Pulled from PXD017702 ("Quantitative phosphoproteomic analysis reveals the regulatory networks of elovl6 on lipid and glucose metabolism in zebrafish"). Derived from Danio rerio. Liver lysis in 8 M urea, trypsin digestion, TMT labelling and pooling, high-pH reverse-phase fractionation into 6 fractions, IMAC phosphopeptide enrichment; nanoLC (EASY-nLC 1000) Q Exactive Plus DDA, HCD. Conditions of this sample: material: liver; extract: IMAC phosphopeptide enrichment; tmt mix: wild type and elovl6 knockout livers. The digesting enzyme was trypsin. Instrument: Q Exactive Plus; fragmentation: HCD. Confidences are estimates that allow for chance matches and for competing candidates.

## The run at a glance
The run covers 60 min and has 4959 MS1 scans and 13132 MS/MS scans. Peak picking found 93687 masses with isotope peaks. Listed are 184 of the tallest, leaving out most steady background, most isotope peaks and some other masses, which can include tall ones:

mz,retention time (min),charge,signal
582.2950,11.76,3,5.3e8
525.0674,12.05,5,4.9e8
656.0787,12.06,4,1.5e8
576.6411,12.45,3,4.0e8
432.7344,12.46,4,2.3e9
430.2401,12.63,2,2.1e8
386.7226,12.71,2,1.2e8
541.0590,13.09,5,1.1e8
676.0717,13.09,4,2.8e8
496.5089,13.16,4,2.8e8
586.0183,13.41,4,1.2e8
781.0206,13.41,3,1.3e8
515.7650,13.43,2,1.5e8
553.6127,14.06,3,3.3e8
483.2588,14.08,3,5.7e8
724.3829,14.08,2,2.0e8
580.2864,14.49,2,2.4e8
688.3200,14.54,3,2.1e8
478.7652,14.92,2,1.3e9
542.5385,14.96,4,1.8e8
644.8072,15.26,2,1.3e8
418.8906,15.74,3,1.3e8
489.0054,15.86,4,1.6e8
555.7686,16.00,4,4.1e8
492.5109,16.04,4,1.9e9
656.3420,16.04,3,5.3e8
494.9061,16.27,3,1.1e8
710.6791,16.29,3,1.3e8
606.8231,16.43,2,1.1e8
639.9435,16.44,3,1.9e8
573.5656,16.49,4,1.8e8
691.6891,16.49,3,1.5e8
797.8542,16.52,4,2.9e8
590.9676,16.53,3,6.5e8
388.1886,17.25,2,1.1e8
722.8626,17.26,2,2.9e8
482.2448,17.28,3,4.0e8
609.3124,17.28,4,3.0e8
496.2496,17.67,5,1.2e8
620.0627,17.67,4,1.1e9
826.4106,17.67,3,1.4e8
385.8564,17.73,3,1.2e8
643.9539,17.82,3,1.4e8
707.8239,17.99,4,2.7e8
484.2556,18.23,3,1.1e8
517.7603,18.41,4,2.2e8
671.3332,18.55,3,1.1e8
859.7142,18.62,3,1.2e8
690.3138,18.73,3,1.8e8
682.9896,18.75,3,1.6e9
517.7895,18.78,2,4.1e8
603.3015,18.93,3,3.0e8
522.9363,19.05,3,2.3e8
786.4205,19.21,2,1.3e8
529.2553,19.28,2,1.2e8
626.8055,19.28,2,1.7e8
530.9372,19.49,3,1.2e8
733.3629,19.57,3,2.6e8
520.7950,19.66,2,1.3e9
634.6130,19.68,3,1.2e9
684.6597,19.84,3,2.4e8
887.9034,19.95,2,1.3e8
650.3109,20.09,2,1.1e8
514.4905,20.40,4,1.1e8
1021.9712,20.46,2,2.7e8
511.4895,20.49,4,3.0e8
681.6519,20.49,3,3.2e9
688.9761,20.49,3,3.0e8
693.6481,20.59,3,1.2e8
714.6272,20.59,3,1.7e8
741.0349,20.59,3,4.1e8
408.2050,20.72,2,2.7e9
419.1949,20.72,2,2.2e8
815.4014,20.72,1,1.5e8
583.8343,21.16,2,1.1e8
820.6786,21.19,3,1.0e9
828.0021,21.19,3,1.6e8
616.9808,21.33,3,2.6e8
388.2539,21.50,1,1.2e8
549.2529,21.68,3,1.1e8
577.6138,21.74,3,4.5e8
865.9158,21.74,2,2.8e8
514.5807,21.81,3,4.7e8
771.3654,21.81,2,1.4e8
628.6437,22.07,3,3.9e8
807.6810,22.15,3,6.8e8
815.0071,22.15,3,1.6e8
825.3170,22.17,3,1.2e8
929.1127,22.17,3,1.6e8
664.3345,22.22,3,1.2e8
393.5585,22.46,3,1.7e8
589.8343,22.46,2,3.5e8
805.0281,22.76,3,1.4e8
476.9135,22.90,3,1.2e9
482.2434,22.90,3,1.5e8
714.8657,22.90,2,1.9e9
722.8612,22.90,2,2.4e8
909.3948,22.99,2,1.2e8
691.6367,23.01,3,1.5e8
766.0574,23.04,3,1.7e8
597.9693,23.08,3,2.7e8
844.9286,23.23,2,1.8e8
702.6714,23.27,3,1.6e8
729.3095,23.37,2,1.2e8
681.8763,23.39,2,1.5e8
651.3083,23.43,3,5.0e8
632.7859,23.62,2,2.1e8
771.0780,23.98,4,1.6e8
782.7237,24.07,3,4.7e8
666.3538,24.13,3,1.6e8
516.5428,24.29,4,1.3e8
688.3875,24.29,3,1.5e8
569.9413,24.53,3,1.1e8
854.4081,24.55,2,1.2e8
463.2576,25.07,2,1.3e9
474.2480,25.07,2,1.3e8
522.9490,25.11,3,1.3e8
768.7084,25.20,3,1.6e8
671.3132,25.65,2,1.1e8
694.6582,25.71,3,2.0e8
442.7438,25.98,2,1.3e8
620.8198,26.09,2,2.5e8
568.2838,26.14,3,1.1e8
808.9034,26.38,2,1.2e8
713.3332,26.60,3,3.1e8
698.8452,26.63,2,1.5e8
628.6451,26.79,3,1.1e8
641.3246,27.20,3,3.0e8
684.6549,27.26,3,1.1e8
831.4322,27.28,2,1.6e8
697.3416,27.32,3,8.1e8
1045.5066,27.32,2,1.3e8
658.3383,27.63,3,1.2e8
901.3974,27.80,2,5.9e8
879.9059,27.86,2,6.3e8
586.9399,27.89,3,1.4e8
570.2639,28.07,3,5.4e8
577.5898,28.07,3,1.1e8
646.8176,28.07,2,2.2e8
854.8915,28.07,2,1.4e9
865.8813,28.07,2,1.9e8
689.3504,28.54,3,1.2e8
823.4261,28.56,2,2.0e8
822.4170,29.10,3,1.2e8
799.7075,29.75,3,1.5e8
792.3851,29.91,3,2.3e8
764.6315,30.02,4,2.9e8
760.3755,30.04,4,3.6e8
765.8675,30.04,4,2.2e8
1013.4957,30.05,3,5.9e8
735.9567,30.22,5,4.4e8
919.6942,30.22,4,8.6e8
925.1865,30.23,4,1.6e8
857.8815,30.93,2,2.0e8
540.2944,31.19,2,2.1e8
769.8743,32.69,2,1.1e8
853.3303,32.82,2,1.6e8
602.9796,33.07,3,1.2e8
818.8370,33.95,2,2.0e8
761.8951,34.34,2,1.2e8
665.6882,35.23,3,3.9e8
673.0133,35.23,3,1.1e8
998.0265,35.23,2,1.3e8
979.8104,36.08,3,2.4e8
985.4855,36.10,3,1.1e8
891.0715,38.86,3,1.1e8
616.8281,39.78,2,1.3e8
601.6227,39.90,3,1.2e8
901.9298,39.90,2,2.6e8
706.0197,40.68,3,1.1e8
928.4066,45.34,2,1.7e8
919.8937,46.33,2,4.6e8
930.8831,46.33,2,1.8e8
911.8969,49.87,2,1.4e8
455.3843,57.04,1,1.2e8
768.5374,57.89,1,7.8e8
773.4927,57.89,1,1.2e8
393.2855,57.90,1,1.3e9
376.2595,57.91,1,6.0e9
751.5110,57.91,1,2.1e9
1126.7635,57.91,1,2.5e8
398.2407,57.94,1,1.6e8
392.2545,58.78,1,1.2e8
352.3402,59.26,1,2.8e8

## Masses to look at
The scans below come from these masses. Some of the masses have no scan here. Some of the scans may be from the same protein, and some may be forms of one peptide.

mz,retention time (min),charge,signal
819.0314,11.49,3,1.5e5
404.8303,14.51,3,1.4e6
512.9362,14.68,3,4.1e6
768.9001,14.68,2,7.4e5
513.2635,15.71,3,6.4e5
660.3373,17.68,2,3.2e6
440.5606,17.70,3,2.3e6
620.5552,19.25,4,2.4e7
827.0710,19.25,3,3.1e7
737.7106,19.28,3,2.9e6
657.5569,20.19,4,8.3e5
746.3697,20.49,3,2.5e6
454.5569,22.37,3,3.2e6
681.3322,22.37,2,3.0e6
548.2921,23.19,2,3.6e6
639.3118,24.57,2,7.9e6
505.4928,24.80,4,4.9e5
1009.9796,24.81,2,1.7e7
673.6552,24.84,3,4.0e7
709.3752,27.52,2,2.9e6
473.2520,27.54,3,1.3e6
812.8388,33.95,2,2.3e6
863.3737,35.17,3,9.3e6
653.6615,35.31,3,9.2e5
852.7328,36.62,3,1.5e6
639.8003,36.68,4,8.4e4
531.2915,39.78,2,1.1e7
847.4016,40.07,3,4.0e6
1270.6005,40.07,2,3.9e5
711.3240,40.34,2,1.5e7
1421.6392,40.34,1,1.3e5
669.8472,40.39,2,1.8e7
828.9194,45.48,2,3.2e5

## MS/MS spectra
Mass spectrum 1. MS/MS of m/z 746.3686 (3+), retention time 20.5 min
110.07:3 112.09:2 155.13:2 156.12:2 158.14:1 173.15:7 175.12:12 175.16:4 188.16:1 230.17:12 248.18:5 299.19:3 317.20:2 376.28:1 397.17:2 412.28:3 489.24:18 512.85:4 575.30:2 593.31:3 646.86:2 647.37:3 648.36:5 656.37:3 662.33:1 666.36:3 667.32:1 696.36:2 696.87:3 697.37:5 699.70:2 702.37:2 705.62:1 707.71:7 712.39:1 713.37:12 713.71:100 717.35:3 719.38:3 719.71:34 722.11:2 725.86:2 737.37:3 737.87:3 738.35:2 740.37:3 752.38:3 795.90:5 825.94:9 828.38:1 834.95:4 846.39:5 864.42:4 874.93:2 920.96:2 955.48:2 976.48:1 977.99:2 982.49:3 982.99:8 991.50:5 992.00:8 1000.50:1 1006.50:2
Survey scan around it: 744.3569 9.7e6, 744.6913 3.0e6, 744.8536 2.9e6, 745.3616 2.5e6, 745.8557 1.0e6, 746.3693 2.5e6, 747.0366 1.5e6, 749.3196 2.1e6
Assigned peaks: y1 (175.12), y4 (489.24), y6 (717.35), y7 (846.39), y11^2 (752.38), y12^2 (795.90), y13^2 (864.42), y14^2 (920.96), b1 (397.17), b8^2 (696.36), b11^2 (874.93), y7-H2O (828.38), b2-H3PO4 (412.28), b8-H3PO4^2 (647.37), b11-H3PO4^2 (825.94), parent-H3PO4^3 (713.71), parent-H2O^3 (740.37), imm(H) (110.07), imm(R-NH3) (112.09), tag ion (230.17)
Sequence: (tmt)-S(ph)IHSGQK(tmt)DELDGQER
Chance of being right: 98%

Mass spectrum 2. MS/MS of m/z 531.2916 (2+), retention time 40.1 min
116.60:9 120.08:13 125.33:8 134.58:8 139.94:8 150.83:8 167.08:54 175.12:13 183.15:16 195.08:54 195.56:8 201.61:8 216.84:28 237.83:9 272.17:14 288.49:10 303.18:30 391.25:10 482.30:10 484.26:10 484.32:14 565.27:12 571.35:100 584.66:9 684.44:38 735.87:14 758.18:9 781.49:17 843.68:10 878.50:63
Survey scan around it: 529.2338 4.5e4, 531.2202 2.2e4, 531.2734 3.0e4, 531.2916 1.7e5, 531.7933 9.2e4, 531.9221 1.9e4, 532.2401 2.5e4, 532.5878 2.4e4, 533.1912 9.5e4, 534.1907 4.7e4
Assigned peaks: -
Sequence: none found

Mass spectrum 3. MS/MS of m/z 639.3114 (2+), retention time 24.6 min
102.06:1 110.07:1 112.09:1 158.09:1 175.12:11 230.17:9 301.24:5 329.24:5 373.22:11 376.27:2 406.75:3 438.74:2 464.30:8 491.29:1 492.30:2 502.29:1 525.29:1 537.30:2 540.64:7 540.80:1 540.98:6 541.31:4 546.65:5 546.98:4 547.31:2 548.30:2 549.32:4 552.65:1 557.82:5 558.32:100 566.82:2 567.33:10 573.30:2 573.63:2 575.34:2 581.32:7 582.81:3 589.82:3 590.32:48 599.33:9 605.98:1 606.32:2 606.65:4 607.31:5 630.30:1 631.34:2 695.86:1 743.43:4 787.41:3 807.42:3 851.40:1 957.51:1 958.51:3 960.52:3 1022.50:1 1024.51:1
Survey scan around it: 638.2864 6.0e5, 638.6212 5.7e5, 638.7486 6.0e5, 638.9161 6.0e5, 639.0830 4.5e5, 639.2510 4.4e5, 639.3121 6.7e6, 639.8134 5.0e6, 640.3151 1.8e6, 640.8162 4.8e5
Assigned peaks: y1 (175.12), y3 (373.22), b1 (329.24), b2 (492.30), y1-NH3 (158.09), y5-H3PO4 (541.31), y7-H3PO4 (851.40), b3-CH4SO (575.34), b5-H3PO4 (807.42), a1 (301.24), a2 (464.30), parent-H3PO4^2 (590.32), parent-CH4SO^2 (607.31), parent-H2O^2 (630.30), imm(R-NH3) (112.09), tag ion (230.17)
Sequence: (tmt)-VYM(ox)VS(ph)PTR
Chance of being right: 98%

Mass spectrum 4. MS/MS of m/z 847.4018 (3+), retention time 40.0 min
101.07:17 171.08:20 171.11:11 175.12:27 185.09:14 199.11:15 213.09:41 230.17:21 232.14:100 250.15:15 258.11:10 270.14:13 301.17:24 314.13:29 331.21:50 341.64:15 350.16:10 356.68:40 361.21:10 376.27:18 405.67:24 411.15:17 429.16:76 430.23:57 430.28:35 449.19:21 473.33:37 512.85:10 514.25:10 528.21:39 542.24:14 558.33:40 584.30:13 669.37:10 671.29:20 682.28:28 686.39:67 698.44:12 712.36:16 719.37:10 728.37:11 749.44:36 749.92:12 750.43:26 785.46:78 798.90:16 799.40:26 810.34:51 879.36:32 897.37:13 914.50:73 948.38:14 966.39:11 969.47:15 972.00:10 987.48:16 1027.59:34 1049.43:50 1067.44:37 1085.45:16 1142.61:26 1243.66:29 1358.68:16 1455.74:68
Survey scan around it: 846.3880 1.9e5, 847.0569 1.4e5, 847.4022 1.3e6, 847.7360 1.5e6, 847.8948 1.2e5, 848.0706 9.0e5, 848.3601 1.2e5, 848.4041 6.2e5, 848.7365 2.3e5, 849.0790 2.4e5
Assigned peaks: y1 (175.12), y2 (232.14), y3 (331.21), y4 (430.28), y5 (558.33), y6 (686.39), y7 (785.46), y8 (914.50), y9 (1027.59), y10 (1142.61), y11 (1243.66), y12 (1358.68), y13 (1455.74), y13^2 (728.37), b1 (361.21), b2 (528.21), b4 (682.28), b5 (810.34), b6 (897.37), b8 (1085.45), y6-NH3 (669.37), y13-H2O^2 (719.37), b2-H3PO4 (430.23), b4-H3PO4 (584.30), b5-H3PO4 (712.36), b6-H3PO4 (799.40), b6-H2O (879.36), b7-H2O (966.39), b8-H3PO4 (987.48), b8-H2O (1067.44), int. TP-CO (171.11), int. PD-CO (185.09), int. TP (199.11), int. PD (213.09), int. TPD (314.13), int. PDTD (429.16), int. PDTDL (542.24), int. PDTDLE (671.29), imm(Q) (101.07), tag ion (230.17)
Sequence: (tmt)-MS(ph)PGQSSTPDTDLEVQQVVGR
Chance of being right: 99%

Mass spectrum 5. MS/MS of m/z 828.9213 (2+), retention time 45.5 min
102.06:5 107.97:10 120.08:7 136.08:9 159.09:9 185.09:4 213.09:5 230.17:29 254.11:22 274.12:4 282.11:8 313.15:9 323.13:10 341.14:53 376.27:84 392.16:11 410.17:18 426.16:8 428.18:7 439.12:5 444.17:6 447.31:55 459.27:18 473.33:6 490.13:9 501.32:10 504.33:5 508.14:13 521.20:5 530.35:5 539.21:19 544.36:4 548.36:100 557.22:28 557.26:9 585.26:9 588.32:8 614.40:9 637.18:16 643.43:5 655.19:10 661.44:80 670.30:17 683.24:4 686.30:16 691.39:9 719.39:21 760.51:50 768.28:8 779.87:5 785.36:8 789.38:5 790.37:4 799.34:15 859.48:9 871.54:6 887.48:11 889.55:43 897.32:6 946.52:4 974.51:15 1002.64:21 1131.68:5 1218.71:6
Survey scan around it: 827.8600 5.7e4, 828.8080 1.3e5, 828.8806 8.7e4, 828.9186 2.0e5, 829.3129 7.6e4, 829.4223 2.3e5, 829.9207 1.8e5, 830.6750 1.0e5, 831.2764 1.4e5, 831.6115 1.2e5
Assigned peaks: y1 (376.27), y2 (447.31), y3 (548.36), y4 (661.44), y5 (760.51), y6 (889.55), y7 (1002.64), y8 (1131.68), y9 (1218.71), b2 (185.09), b4 (439.12), b6 (655.19), b7 (768.28), b8 (897.32), y3-H2O (530.35), y4-H2O (643.43), y6-H2O (871.54), b3-H3PO4 (254.11), b4-H3PO4 (341.14), b5-H3PO4 (428.18), b5-H2O (508.14), b6-H3PO4 (557.22), b6-H2O (637.18), b7-H3PO4 (670.30), b8-H3PO4 (799.34), imm(E) (102.06), tag ion (230.17)
Sequence: (ac)-AAS(ph)SSELEVITAK(tmt)
Chance of being right: 90%
Other possibilities: (ac)-AASS(ph)SELEVITAK(tmt) (10%)
Same sequence; the site is what is uncertain.

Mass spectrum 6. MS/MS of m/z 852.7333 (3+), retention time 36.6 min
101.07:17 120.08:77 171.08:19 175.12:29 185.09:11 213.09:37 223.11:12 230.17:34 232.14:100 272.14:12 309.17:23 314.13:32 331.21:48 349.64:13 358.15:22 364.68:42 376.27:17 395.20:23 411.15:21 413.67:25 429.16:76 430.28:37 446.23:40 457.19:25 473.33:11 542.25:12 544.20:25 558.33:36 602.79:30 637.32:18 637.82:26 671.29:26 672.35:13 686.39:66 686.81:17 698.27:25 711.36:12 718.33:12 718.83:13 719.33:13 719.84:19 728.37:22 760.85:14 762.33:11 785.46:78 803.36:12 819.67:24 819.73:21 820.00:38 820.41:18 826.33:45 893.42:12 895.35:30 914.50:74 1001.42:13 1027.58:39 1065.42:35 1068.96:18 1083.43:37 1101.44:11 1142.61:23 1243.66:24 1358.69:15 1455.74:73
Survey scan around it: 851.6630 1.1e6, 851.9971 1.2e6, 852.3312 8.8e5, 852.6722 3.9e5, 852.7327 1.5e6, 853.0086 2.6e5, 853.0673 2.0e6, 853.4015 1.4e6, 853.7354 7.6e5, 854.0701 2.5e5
Against scan 4, the neutral mass is about 15.99 Da heavier. Recurring here: that scan's y7, y8, y9, y10, y11, y12, y13 and y13^2. Moved by the same mass: scan 4's b2 to 544.20, b4 to 698.27, b5 to 826.33, b8 to 1101.44.
Assigned peaks: y1 (175.12), y2 (232.14), y3 (331.21), y4 (430.28), y5 (558.33), y6 (686.39), y7 (785.46), y8 (914.50), y9 (1027.58), y10 (1142.61), y11 (1243.66), y12 (1358.69), y13 (1455.74), y13^2 (728.37), b2 (544.20), b4 (698.27), b5 (826.33), b8 (1101.44), b2-H3PO4 (446.23), b5-CH4SO (762.33), b6-H2O (895.35), b8-H2O (1083.43), int. PD-CO (185.09), int. PD (213.09), int. TPD (314.13), int. PDTD (429.16), int. PDTDL (542.25), int. PDTDLE (671.29), imm(Q) (101.07), tag ion (230.17)
Sequence: (tmt)-M(ox)S(ph)PGQSSTPDTDLEVQQVVGR
Chance of being right: 99%

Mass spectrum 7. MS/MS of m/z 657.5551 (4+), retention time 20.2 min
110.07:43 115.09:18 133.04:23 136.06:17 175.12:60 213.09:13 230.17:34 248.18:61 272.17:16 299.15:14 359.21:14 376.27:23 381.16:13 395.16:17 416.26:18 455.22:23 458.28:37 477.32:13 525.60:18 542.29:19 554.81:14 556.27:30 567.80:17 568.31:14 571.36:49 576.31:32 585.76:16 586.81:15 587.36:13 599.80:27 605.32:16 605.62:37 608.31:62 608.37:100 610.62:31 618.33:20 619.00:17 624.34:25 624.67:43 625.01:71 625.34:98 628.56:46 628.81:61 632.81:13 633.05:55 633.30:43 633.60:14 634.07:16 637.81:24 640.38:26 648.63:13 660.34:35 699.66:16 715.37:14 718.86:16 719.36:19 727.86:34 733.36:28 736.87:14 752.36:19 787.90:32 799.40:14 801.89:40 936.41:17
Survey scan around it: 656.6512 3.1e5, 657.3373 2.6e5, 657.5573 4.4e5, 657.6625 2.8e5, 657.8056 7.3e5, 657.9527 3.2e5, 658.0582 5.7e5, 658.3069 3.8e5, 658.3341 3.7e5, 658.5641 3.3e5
Assigned peaks: y1 (175.12), y3 (416.26), b1 (359.21), b2 (458.28), b3 (571.36), b10^2 (733.36), b11^2 (801.89), b13^3 (605.62), b14^3 (648.63), y6-H3PO4 (715.37), y12-H3PO4^2 (727.86), y15-H3PO4^2 (936.41), b4-H2O (640.38), parent-H3PO4^4 (633.05), imm(H) (110.07), imm(C(cam)) (133.04), tag ion (230.17), parent-H3PO4^4 iso1 (633.30)
Sequence: (tmt)-EVLSPC(cam)C(cam)PHRHPDES(ph)TLQR
Chance of being right: 60%
Other possibilities: (tmt)-EVLSPC(cam)C(cam)PHRHPDEST(ph)LQR (30%)
Same sequence; the site is what is uncertain.

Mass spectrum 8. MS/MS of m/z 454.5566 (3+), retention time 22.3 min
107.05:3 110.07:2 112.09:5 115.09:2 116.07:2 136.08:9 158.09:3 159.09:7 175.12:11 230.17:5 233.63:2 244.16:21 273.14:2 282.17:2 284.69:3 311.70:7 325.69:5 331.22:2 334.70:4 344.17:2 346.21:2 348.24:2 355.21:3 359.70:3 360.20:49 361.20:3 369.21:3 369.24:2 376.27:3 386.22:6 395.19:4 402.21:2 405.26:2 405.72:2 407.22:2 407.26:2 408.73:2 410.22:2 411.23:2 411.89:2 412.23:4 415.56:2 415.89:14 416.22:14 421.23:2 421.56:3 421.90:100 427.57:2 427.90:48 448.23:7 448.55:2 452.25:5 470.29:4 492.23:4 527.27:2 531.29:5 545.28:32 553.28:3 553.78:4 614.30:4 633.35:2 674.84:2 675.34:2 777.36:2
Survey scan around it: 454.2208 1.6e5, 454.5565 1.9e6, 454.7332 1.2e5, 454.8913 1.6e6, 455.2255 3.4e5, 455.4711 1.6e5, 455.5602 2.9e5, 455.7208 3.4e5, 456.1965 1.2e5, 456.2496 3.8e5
Assigned peaks: y1 (175.12), y2 (361.20), y3 (448.23), y4 (545.28), y4^2 (273.14), b1 (331.22), b2^2 (244.16), b3^2 (325.69), y1-NH3 (158.09), y2-NH3 (344.17), y4-H2O (527.27), y5-H3PO4 (614.30), y6-H3PO4 (777.36), b2-NH3 (470.29), b3-NH3 (633.35), b4-H3PO4^2 (360.20), b5-H3PO4^2 (408.73), b6-H3PO4^2 (452.25), b6-H2O^2 (492.23), parent-H3PO4^3 (421.90), parent-H2O^3 (448.55), imm(R-NH3) (112.09), imm(Y) (136.08), imm(W) (159.09), tag ion (230.17)
Sequence: (tmt)-TRYS(ph)PSWR
Chance of being right: 99%

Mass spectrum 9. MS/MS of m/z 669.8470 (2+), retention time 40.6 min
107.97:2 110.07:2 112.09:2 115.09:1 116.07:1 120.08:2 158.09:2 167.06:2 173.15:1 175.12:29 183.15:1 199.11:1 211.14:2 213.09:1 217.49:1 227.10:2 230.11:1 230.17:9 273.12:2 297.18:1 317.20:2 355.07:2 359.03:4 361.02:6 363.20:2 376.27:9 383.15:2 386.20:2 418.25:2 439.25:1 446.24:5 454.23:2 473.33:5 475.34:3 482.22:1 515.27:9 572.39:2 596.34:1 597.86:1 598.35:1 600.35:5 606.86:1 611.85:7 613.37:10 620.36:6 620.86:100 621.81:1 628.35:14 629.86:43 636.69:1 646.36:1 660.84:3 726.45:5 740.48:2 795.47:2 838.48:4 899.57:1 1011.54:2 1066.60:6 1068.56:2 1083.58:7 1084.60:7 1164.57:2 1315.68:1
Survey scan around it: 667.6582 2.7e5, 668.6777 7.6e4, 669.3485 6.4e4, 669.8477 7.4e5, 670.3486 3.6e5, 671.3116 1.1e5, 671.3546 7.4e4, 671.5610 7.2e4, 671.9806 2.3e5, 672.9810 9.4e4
Assigned peaks: y1 (175.12), y5 (613.37), y6 (726.45), b1 (317.20), b2 (446.24), b8 (1164.57), y1-NH3 (158.09), y2-NH3 (273.12), y3-NH3 (386.20), y5-NH3 (596.34), y7-H3PO4 (795.47), b3-H3PO4 (515.27), b4-H3PO4 (628.35), b6-H3PO4 (838.48), b8-H3PO4 (1066.60), a2 (418.25), parent-H3PO4^2 (620.86), parent-H2O^2 (660.84), int. IP-CO (183.15), int. IP (211.14), int. PLLD (439.25), imm(R-NH3) (112.09), tag ion (230.17)
Sequence: (tmt)-SES(ph)IPLLDR
Chance of being right: 99%

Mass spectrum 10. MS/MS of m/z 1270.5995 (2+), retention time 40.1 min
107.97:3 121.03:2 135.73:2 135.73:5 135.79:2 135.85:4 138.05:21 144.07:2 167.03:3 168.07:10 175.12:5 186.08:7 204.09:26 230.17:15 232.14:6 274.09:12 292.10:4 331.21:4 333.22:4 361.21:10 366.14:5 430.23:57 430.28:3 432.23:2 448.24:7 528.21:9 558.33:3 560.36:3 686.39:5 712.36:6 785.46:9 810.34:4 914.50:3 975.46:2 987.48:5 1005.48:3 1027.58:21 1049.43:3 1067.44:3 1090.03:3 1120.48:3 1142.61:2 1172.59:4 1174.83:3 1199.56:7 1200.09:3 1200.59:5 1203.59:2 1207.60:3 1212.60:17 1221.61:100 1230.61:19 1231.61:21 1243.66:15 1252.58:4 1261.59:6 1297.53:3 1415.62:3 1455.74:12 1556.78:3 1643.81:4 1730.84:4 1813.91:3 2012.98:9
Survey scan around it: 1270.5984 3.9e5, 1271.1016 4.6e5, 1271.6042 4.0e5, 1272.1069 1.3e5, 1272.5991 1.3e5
The same neutral mass as scan 4, in a different charge state and at about the same time. Recurring here: scan 4's y5, y6, y7, y8, y9, y10, y11 and y13.
Assigned peaks: y1 (175.12), y2 (232.14), y3 (331.21), y4 (430.28), y5 (558.33), y6 (686.39), y7 (785.46), y8 (914.50), y9 (1027.58), y10 (1142.61), y11 (1243.66), y13 (1455.74), y14 (1556.78), y15 (1643.81), y16 (1730.84), y19 (2012.98), b1 (361.21), b2 (528.21), b5 (810.34), b10 (1297.53), b2-H3PO4 (430.23), b5-H3PO4 (712.36), b8-H3PO4 (987.48), b8-H2O (1067.44), b10-H3PO4 (1199.56), b12-H3PO4 (1415.62), a1 (333.22), parent-H3PO4^2 (1221.61), parent-H2O^2 (1261.59), tag ion (230.17)
Sequence: (tmt)-MS(ph)PGQSSTPDTDLEVQQVVGR
Chance of being right: 99%

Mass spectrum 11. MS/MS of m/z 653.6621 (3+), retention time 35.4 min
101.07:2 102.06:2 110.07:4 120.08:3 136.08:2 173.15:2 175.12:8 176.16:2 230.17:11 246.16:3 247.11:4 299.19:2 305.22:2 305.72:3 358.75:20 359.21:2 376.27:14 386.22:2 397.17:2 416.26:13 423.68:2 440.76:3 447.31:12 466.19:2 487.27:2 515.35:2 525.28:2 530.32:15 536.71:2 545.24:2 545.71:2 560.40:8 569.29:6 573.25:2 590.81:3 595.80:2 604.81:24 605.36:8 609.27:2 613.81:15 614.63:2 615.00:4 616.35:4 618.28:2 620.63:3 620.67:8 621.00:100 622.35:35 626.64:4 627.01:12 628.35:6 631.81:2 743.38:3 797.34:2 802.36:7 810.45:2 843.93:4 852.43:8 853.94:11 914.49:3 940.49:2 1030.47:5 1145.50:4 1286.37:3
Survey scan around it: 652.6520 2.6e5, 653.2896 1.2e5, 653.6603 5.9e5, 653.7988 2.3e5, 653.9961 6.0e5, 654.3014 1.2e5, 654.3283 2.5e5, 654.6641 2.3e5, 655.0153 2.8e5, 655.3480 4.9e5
Assigned peaks: y1 (175.12), y4^2 (358.75), y5^2 (416.26), y7^2 (530.32), b1 (359.21), b2 (487.27), y2-NH3 (515.35), y9-H3PO4^2 (622.35), b5-H3PO4 (802.36), b7-H3PO4 (1030.47), b8-H3PO4 (1145.50), b11-H3PO4^2 (843.93), parent-H3PO4^3 (621.00), imm(Q) (101.07), imm(E) (102.06), tag ion (230.17)
Sequence: (tmt)-EQMS(ph)DIDDAIK(tmt)R
Chance of being right: 80%
Other possibilities: something unlisted (20%)

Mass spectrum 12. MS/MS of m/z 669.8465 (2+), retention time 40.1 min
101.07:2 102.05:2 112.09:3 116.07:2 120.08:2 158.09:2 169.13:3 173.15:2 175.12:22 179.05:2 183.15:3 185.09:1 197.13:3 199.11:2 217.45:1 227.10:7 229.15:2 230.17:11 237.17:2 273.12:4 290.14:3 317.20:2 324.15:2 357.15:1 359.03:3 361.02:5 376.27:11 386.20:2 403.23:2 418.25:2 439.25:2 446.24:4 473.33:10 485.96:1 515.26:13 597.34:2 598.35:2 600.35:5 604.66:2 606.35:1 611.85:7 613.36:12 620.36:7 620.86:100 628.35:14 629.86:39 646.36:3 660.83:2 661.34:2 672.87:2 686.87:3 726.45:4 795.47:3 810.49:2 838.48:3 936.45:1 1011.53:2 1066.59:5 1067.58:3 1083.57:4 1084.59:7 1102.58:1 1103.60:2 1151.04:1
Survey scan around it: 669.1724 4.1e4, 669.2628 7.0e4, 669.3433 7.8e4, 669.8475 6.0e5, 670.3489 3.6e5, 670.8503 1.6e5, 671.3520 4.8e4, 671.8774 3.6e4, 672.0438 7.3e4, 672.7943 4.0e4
The same precursor as scan 9. Shared peaks include that scan's b1, b2, y1, y5 and y6.
Assigned peaks: y1 (175.12), y2 (290.14), y3 (403.23), y5 (613.36), y6 (726.45), b1 (317.20), b2 (446.24), b6 (936.45), y1-NH3 (158.09), y2-NH3 (273.12), y3-NH3 (386.20), y7-H3PO4 (795.47), b3-H3PO4 (515.26), b4-H3PO4 (628.35), b6-H3PO4 (838.48), b8-H3PO4 (1066.59), a2 (418.25), parent-H3PO4^2 (620.86), parent-H2O^2 (660.83), int. PLLD (439.25), imm(E) (102.05), imm(R-NH3) (112.09), tag ion (230.17), parent-H2O^2 iso1 (661.34)
Sequence: (tmt)-SES(ph)IPLLDR
Chance of being right: 99%

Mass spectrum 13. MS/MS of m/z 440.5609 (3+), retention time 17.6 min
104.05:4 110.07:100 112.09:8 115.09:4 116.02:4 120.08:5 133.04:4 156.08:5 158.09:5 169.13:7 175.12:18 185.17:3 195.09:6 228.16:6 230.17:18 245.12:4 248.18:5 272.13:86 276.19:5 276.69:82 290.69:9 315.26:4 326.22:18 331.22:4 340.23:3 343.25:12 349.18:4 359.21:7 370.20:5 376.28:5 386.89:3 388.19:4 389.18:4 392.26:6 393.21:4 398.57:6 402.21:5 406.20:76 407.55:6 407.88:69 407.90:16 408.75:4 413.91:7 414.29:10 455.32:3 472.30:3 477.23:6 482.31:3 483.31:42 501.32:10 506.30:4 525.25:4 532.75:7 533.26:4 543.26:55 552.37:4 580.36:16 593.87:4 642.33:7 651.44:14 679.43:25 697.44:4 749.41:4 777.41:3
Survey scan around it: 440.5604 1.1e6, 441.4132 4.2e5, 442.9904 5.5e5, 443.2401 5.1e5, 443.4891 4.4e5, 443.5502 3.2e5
Assigned peaks: y1 (175.12), y3 (349.18), y4 (406.20), y5 (543.26), y5^2 (272.13), y6 (642.33), y7^2 (370.20), b1 (343.25), b2 (414.29), b5 (777.41), y1-NH3 (158.09), y2-NH3 (245.12), y4-H2O (388.19), y4-NH3 (389.18), y5-H2O (525.25), b3-H3PO4 (483.31), b4-H3PO4 (580.36), b5-H3PO4 (679.43), b6-H3PO4^2 (408.75), a1 (315.26), a5 (749.41), parent-H3PO4^3 (407.90), int. HG (195.09), imm(H) (110.07), imm(R-NH3) (112.09), tag ion (230.17)
Sequence: (tmt)-LAS(ph)PVHGSSR
Chance of being right: 99%

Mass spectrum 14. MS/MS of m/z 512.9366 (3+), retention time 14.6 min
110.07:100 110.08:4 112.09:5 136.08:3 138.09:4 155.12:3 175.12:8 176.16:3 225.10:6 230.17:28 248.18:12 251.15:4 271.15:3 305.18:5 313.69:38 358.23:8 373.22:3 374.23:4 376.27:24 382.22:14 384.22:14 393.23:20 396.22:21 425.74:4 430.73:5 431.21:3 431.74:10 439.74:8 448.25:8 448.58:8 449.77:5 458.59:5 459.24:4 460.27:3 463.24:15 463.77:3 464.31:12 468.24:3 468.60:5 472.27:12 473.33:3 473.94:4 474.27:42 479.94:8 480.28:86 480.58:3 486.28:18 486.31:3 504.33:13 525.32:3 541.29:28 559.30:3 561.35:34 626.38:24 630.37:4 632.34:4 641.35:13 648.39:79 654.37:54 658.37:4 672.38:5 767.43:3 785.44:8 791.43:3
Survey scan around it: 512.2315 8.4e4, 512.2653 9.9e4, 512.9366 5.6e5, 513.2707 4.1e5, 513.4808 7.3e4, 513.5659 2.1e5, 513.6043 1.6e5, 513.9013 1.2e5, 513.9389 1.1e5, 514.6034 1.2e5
Assigned peaks: y1 (376.27), y2 (504.33), y3 (561.35), y4 (648.39), y5 (785.44), y5^2 (393.23), y6^2 (449.77), b1 (358.23), b2 (472.27), y4-H2O (630.37), y5-H2O (767.43), y5-H2O^2 (384.22), b3-H3PO4 (541.29), b4-H3PO4 (654.37), b5-H3PO4 (791.43), b5-H3PO4^2 (396.22), b6-H3PO4^2 (439.74), b7-H3PO4^2 (468.24), parent-H3PO4^3 (480.28), int. HS (225.10), int. IH (251.15), imm(H) (110.07), tag ion (230.17)
Sequence: (tmt)-QNS(ph)IHSGQK(tmt)
Chance of being right: 99%

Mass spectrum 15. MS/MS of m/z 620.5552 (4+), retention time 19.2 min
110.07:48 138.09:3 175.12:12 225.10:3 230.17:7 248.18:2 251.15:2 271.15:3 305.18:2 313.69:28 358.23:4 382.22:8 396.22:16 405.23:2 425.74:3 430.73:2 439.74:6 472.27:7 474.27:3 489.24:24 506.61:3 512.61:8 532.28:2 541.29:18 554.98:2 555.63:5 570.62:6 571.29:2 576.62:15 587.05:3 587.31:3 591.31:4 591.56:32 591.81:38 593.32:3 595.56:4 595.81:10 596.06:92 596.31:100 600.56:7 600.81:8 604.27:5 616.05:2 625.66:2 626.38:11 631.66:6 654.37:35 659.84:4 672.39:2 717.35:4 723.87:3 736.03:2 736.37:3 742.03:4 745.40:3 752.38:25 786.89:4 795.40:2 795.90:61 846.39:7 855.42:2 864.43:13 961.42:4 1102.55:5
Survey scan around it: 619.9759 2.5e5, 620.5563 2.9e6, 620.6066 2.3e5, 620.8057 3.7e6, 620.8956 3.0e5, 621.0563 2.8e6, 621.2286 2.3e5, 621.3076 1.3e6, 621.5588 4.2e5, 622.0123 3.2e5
Compared with scan 1, the neutral mass is about 242.11 Da heavier. The peaks in common include scan 1's y1, y4, y6, y7, y11^2, y12^2 and y13^2.
Assigned peaks: y1 (175.12), y4 (489.24), y5 (604.27), y6 (717.35), y7 (846.39), y8 (961.42), y9^2 (659.84), y10^2 (723.87), y11^2 (752.38), y12^2 (795.90), y13^2 (864.43), y13^3 (576.62), b1 (358.23), b2 (472.27), y12-H2O^2 (786.89), y13-H2O^2 (855.42), b3-H3PO4 (541.29), b4-H3PO4 (654.37), b5-H3PO4^2 (396.22), b6-H3PO4^2 (439.74), b8-H3PO4^2 (532.28), parent-H3PO4^4 (596.06), parent-H2O^4 (616.05), int. HS (225.10), int. IH (251.15), imm(H) (110.07), tag ion (230.17), parent-H3PO4^4 iso1 (596.31)
Sequence: (tmt)-QNS(ph)IHSGQK(tmt)DELDGQER
Chance of being right: 95%

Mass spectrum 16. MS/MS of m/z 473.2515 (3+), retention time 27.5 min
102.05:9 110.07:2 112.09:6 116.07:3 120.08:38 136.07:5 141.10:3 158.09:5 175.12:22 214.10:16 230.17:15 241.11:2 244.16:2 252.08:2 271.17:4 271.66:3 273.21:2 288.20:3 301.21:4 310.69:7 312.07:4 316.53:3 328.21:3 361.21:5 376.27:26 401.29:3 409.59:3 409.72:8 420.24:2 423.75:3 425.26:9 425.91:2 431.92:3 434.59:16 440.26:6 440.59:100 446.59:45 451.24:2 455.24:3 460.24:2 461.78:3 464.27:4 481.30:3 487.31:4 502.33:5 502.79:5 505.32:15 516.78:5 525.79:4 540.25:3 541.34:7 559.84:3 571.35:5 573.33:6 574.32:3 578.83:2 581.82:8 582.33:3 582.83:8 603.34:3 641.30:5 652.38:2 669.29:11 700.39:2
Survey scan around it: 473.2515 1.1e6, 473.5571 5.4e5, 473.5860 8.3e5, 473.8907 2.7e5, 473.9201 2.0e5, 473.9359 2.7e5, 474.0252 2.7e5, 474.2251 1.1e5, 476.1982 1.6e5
Assigned peaks: y1 (175.12), y2 (288.20), y3 (401.29), y4 (502.33), b1 (301.21), b2 (464.27), b3^2 (310.69), y1-NH3 (158.09), y2-NH3 (271.17), y5-H3PO4 (571.35), y6-H3PO4 (700.39), b3-NH3 (603.34), b5-H3PO4^2 (409.72), b6-H3PO4^2 (460.24), b7-H3PO4^2 (516.78), b8-H3PO4^2 (573.33), a1 (273.21), parent-H3PO4^3 (440.59), imm(E) (102.05), imm(R-NH3) (112.09), imm(Y) (136.07), tag ion (230.17)
Sequence: (tmt)-AYRES(ph)TLLR
Chance of being right: 99%

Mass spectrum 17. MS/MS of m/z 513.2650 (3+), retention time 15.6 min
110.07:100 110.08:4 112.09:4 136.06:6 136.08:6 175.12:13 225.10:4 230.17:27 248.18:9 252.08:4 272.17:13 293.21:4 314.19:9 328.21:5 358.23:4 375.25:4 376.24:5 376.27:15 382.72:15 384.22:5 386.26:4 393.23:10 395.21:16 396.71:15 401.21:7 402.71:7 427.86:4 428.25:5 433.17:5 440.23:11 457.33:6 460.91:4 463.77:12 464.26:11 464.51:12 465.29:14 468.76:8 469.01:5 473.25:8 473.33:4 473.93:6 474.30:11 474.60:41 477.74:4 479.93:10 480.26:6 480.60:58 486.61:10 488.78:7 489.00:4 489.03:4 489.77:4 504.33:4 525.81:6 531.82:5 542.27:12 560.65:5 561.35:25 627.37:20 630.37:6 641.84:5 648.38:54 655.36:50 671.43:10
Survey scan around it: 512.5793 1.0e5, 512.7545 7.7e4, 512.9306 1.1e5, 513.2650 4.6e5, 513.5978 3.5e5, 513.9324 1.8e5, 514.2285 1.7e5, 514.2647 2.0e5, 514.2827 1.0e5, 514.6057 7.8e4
Against scan 14, this peptide measures about 0.99 Da heavier. Recurring here: that scan's b1, y1, y2, y3, y4 and y5^2. Shifted by that mass: that scan's b2 to 473.25.
Assigned peaks: y1 (376.27), y2 (504.33), y3 (561.35), y4 (648.38), y5^2 (393.23), b1 (358.23), b2 (473.25), y4-H2O (630.37), y5-H2O^2 (384.22), b3-H3PO4 (542.27), b4-H3PO4 (655.36), b5-H3PO4^2 (396.71), b6-H3PO4^2 (440.23), parent-H3PO4^3 (480.60), int. HS (225.10), imm(H) (110.07), tag ion (230.17)
Sequence: (tmt)-QN(deam)S(ph)IHSGQK(tmt)
Chance of being right: 85%
Other possibilities: something unlisted (15%)

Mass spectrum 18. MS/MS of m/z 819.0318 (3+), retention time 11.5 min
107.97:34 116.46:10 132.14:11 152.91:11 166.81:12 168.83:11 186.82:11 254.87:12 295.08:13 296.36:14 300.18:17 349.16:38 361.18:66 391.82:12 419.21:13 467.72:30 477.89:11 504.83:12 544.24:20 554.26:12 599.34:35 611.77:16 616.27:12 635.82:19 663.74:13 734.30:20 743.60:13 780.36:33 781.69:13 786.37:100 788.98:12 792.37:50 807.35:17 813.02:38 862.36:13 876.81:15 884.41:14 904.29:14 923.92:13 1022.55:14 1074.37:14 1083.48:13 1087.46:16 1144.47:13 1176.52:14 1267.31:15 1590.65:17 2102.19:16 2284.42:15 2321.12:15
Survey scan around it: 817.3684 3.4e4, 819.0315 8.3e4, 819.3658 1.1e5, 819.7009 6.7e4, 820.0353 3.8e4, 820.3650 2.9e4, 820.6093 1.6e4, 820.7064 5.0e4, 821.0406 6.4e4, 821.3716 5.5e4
Assigned peaks: y3 (361.18), y8 (734.30), y9 (862.36), y11 (1087.46), y11^2 (544.24), y18 (1590.65), b4^2 (349.16), b4-H3PO4 (599.34), b4-H3PO4^2 (300.18), b7-H2O^2 (467.72), b11-H2O^2 (611.77), b13-H3PO4^2 (635.82), b18-H3PO4^2 (884.41), parent-H3PO4^3 (786.37), parent-H2O^3 (813.02)
Sequence: (tmt)-GSRS(ph)PASGSGSAGPQQGSGGDGER
Chance of being right: 80%
Other possibilities: (tmt)-GS(ph)RSPASGSGSAGPQQGSGGDGER (10%)
Same sequence; the site is what is uncertain.

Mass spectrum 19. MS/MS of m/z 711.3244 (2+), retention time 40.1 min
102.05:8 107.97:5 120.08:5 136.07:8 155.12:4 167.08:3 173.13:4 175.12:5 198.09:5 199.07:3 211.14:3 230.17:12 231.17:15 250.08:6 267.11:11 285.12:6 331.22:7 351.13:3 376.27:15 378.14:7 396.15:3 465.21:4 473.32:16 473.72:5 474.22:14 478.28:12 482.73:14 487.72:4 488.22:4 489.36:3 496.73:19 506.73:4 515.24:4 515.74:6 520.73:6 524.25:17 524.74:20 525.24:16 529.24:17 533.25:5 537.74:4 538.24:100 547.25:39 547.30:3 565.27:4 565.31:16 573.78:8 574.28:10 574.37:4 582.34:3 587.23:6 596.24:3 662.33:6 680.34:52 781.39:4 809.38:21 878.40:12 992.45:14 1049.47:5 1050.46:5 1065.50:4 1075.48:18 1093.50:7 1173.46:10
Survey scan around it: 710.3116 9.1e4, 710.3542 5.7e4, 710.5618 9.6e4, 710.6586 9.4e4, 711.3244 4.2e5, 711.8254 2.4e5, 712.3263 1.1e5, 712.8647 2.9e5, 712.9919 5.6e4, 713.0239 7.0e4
Assigned peaks: y2 (231.17), b1 (331.22), b2 (478.28), b3 (565.31), b4 (680.34), b5 (809.38), b6-H3PO4 (878.40), b7-H3PO4 (992.45), b8-H3PO4 (1093.50), b8-H2O (1173.46), a5 (781.39), parent-H3PO4^2 (662.33), imm(E) (102.05), imm(F) (120.08), tag ion (230.17)
Sequence: (tmt)-TFSDES(ph)NTVI
Chance of being right: 99%

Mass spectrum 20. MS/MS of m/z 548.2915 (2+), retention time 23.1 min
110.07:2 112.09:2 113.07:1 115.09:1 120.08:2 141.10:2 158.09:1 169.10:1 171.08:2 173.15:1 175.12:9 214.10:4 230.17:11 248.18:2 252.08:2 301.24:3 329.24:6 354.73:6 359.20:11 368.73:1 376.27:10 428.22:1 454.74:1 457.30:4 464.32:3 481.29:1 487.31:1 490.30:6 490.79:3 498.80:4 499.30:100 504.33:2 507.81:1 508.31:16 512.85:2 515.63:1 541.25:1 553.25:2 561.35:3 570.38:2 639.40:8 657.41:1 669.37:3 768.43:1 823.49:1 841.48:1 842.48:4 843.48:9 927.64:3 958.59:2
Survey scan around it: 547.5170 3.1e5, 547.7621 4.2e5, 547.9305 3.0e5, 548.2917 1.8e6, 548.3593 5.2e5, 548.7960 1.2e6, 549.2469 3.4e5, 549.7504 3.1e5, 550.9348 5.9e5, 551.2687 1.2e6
Assigned peaks: y1 (175.12), y3 (359.20), b1 (329.24), b2 (457.30), b3 (570.38), y1-NH3 (158.09), y4-H3PO4 (428.22), y6-H3PO4 (669.37), b4-H3PO4 (639.40), b6-H3PO4 (823.49), a1 (301.24), parent-H3PO4^2 (499.30), imm(R-NH3) (112.09), tag ion (230.17)
Sequence: (tmt)-VQLS(ph)PSR
Chance of being right: 50%
Other possibilities: something unlisted (50%)

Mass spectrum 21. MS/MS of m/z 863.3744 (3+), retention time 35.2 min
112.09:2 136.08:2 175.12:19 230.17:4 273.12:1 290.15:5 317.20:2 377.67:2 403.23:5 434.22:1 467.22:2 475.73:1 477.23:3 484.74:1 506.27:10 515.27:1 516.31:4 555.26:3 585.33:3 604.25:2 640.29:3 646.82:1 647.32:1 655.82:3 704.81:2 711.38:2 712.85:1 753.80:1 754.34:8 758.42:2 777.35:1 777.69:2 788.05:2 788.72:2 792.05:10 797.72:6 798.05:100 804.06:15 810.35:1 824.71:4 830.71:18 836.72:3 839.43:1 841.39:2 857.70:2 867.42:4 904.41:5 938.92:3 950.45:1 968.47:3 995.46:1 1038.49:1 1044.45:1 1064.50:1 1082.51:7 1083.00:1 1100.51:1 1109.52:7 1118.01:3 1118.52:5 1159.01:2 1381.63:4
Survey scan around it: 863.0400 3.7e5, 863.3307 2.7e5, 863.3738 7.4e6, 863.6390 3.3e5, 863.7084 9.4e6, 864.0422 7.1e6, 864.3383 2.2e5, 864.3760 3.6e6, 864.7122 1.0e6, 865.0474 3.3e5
Assigned peaks: y1 (175.12), y2 (290.15), y3 (403.23), y4 (516.31), y10^2 (604.25), y13^2 (753.80), b1 (317.20), b2 (477.23), b3 (640.29), b4 (754.34), b5 (867.42), b6 (968.47), b7 (1082.51), b10 (1381.63), b13^2 (841.39), y2-NH3 (273.12), y5-H3PO4 (585.33), y10-H3PO4^2 (555.26), y13-H3PO4^2 (704.81), b6-H2O (950.45), b7-H2O (1064.50), b15-H3PO4^2 (904.41), b17-H3PO4^2 (1044.45), a5 (839.43), parent-H3PO4^3 (830.71), parent-NH3^3 (857.70), imm(R-NH3) (112.09), imm(Y) (136.08), tag ion (230.17)
Sequence: (tmt)-SC(cam)YNLTNPSDSGRGS(ph)S(ph)LLDR
Chance of being right: 75%
Other possibilities: (tmt)-SC(cam)YNLTNPSDS(ph)GRGSS(ph)LLDR (20%)
Same sequence; the site is what is uncertain.

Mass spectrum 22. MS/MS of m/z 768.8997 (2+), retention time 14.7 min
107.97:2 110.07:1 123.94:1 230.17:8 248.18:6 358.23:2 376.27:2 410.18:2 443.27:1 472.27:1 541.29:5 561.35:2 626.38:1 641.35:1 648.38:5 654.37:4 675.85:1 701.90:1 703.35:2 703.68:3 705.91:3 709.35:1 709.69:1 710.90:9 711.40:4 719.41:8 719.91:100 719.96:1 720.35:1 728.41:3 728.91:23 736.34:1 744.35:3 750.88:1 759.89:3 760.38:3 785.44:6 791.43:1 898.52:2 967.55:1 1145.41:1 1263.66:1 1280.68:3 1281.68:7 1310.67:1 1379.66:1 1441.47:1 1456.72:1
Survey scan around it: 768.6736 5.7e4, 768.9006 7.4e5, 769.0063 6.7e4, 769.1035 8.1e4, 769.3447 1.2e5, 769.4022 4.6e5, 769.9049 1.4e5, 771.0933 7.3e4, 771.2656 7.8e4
Same neutral mass as scan 14, in a different charge state and at about the same time. Recurring here: scan 14's b1, b2, y1, y3, y4 and y5.
Assigned peaks: y1 (376.27), y3 (561.35), y4 (648.38), y5 (785.44), y6 (898.52), b1 (358.23), b2 (472.27), y7-H3PO4 (967.55), b3-H3PO4 (541.29), b4-H3PO4 (654.37), b5-H3PO4 (791.43), parent-H3PO4^2 (719.91), parent-H2O^2 (759.89), parent-NH3^2 (760.38), int. HSGQ (410.18), imm(H) (110.07), tag ion (230.17)
Sequence: (tmt)-QNS(ph)IHSGQK(tmt)
Chance of being right: 99%

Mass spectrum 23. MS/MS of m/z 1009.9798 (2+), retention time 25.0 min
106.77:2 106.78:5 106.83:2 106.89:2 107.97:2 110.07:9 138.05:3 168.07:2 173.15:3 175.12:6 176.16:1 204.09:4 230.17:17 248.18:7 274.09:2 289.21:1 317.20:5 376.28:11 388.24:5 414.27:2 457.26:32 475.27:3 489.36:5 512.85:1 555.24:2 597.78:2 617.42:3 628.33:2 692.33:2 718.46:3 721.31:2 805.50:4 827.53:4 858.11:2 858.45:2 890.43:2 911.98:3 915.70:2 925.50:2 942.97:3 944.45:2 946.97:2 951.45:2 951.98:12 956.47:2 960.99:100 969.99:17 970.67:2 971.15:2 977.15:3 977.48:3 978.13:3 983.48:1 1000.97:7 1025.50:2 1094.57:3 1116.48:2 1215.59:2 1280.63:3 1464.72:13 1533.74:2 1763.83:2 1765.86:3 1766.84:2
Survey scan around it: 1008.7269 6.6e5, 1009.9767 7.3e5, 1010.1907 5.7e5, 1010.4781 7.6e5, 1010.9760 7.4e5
Assigned peaks: y1 (376.28), y2 (489.36), y3 (617.42), y4 (718.46), y5 (805.50), y7 (1094.57), y9 (1280.63), y11 (1464.72), b1 (317.20), b2 (388.24), b3 (555.24), y12-H3PO4 (1533.74), b3-H3PO4 (457.26), b5-H2O (721.31), b9-H3PO4 (1116.48), a1 (289.21), parent-H3PO4^2 (960.99), parent-H2O^2 (1000.97), tag ion (230.17)
Sequence: (tmt)-SAS(ph)PSGEC(cam)ESTQLK(tmt)
Chance of being right: 99%

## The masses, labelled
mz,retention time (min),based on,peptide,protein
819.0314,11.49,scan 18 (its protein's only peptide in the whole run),(tmt)-GSRS(ph)PASGSGSAGPQQGSGGDGER (site uncertain),acbd5a (rests on one peptide)
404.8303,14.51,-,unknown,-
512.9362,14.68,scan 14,(tmt)-QNS(ph)IHSGQK(tmt),arhgef15b
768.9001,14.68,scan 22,(tmt)-QNS(ph)IHSGQK(tmt),arhgef15b
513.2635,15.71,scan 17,(tmt)-QN(deam)S(ph)IHSGQK(tmt),arhgef15b
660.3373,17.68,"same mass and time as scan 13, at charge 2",(tmt)-LAS(ph)PVHGSSR,atxn1l
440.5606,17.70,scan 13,(tmt)-LAS(ph)PVHGSSR,atxn1l
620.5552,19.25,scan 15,(tmt)-QNS(ph)IHSGQK(tmt)DELDGQER,arhgef15b
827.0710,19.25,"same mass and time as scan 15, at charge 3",(tmt)-QNS(ph)IHSGQK(tmt)DELDGQER,arhgef15b
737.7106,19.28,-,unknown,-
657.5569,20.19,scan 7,(tmt)-EVLSPC(cam)C(cam)PHRHPDES(ph)TLQR (site uncertain),misp
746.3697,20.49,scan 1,(tmt)-S(ph)IHSGQK(tmt)DELDGQER,arhgef15b
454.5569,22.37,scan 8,(tmt)-TRYS(ph)PSWR,misp
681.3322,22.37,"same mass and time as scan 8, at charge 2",(tmt)-TRYS(ph)PSWR,misp
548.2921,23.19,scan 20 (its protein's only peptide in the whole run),(tmt)-VQLS(ph)PSR (uncertain),"si:ch211-230g15.5, if the peptide is right (rests on one peptide)"
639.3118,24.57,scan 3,(tmt)-VYM(ox)VS(ph)PTR,misp
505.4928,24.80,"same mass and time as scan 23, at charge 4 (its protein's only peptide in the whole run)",(tmt)-SAS(ph)PSGEC(cam)ESTQLK(tmt),tspy (rests on one peptide)
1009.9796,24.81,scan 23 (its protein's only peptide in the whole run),(tmt)-SAS(ph)PSGEC(cam)ESTQLK(tmt),tspy (rests on one peptide)
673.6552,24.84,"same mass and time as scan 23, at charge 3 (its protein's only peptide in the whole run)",(tmt)-SAS(ph)PSGEC(cam)ESTQLK(tmt),tspy (rests on one peptide)
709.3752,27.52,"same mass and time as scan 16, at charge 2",(tmt)-AYRES(ph)TLLR,magi1b
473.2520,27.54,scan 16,(tmt)-AYRES(ph)TLLR,magi1b
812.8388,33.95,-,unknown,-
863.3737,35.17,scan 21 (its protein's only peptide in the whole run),(tmt)-SC(cam)YNLTNPSDSGRGS(ph)S(ph)LLDR (site uncertain),ttc7b (rests on one peptide)
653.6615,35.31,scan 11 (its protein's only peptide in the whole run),(tmt)-EQMS(ph)DIDDAIK(tmt)R (uncertain),"sub1b, if the peptide is right (rests on one peptide)"
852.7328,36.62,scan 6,(tmt)-M(ox)S(ph)PGQSSTPDTDLEVQQVVGR,atxn1l
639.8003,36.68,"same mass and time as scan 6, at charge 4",(tmt)-M(ox)S(ph)PGQSSTPDTDLEVQQVVGR,atxn1l
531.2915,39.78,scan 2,unknown,-
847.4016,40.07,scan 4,(tmt)-MS(ph)PGQSSTPDTDLEVQQVVGR,atxn1l
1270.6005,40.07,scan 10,(tmt)-MS(ph)PGQSSTPDTDLEVQQVVGR,atxn1l
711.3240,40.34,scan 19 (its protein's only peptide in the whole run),(tmt)-TFSDES(ph)NTVI,atp11c (rests on one peptide)
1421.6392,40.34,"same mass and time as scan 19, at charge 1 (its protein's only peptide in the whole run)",(tmt)-TFSDES(ph)NTVI,atp11c (rests on one peptide)
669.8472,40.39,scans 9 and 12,(tmt)-SES(ph)IPLLDR,magi1b
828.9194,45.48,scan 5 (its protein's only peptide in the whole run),(ac)-AAS(ph)SSELEVITAK(tmt) (site uncertain),dph1 (rests on one peptide)

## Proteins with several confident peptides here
- Scans 1, 14, 15, 17 and 22: 3 peptides of Rho guanine nucleotide exchange factor 5 isoform X1 (arhgef15b, A0A8M3BE83). These scans cover residues 107-123 of its 937 residues.
- Scans 3, 7 and 8: 3 peptides of Mitotic interactor and substrate of PLK1 isoform X1 (misp, A0A0R4IHS7). These scans cover residues 202-209, 594-612 and 688-695 of its 928 residues.
- Scans 4, 6, 10 and 13: 2 peptides of Ataxin-1-like (atxn1l, E7FB74). These scans cover residues 321-351 of its 765 residues.
- Scans 9, 12 and 16: 2 peptides of Membrane-associated guanylate kinase, WW and PDZ domain-containing protein 1 (magi1b, A0A8M2B284). These scans cover residues 1470-1478 and 1502-1510 of its 1625 residues.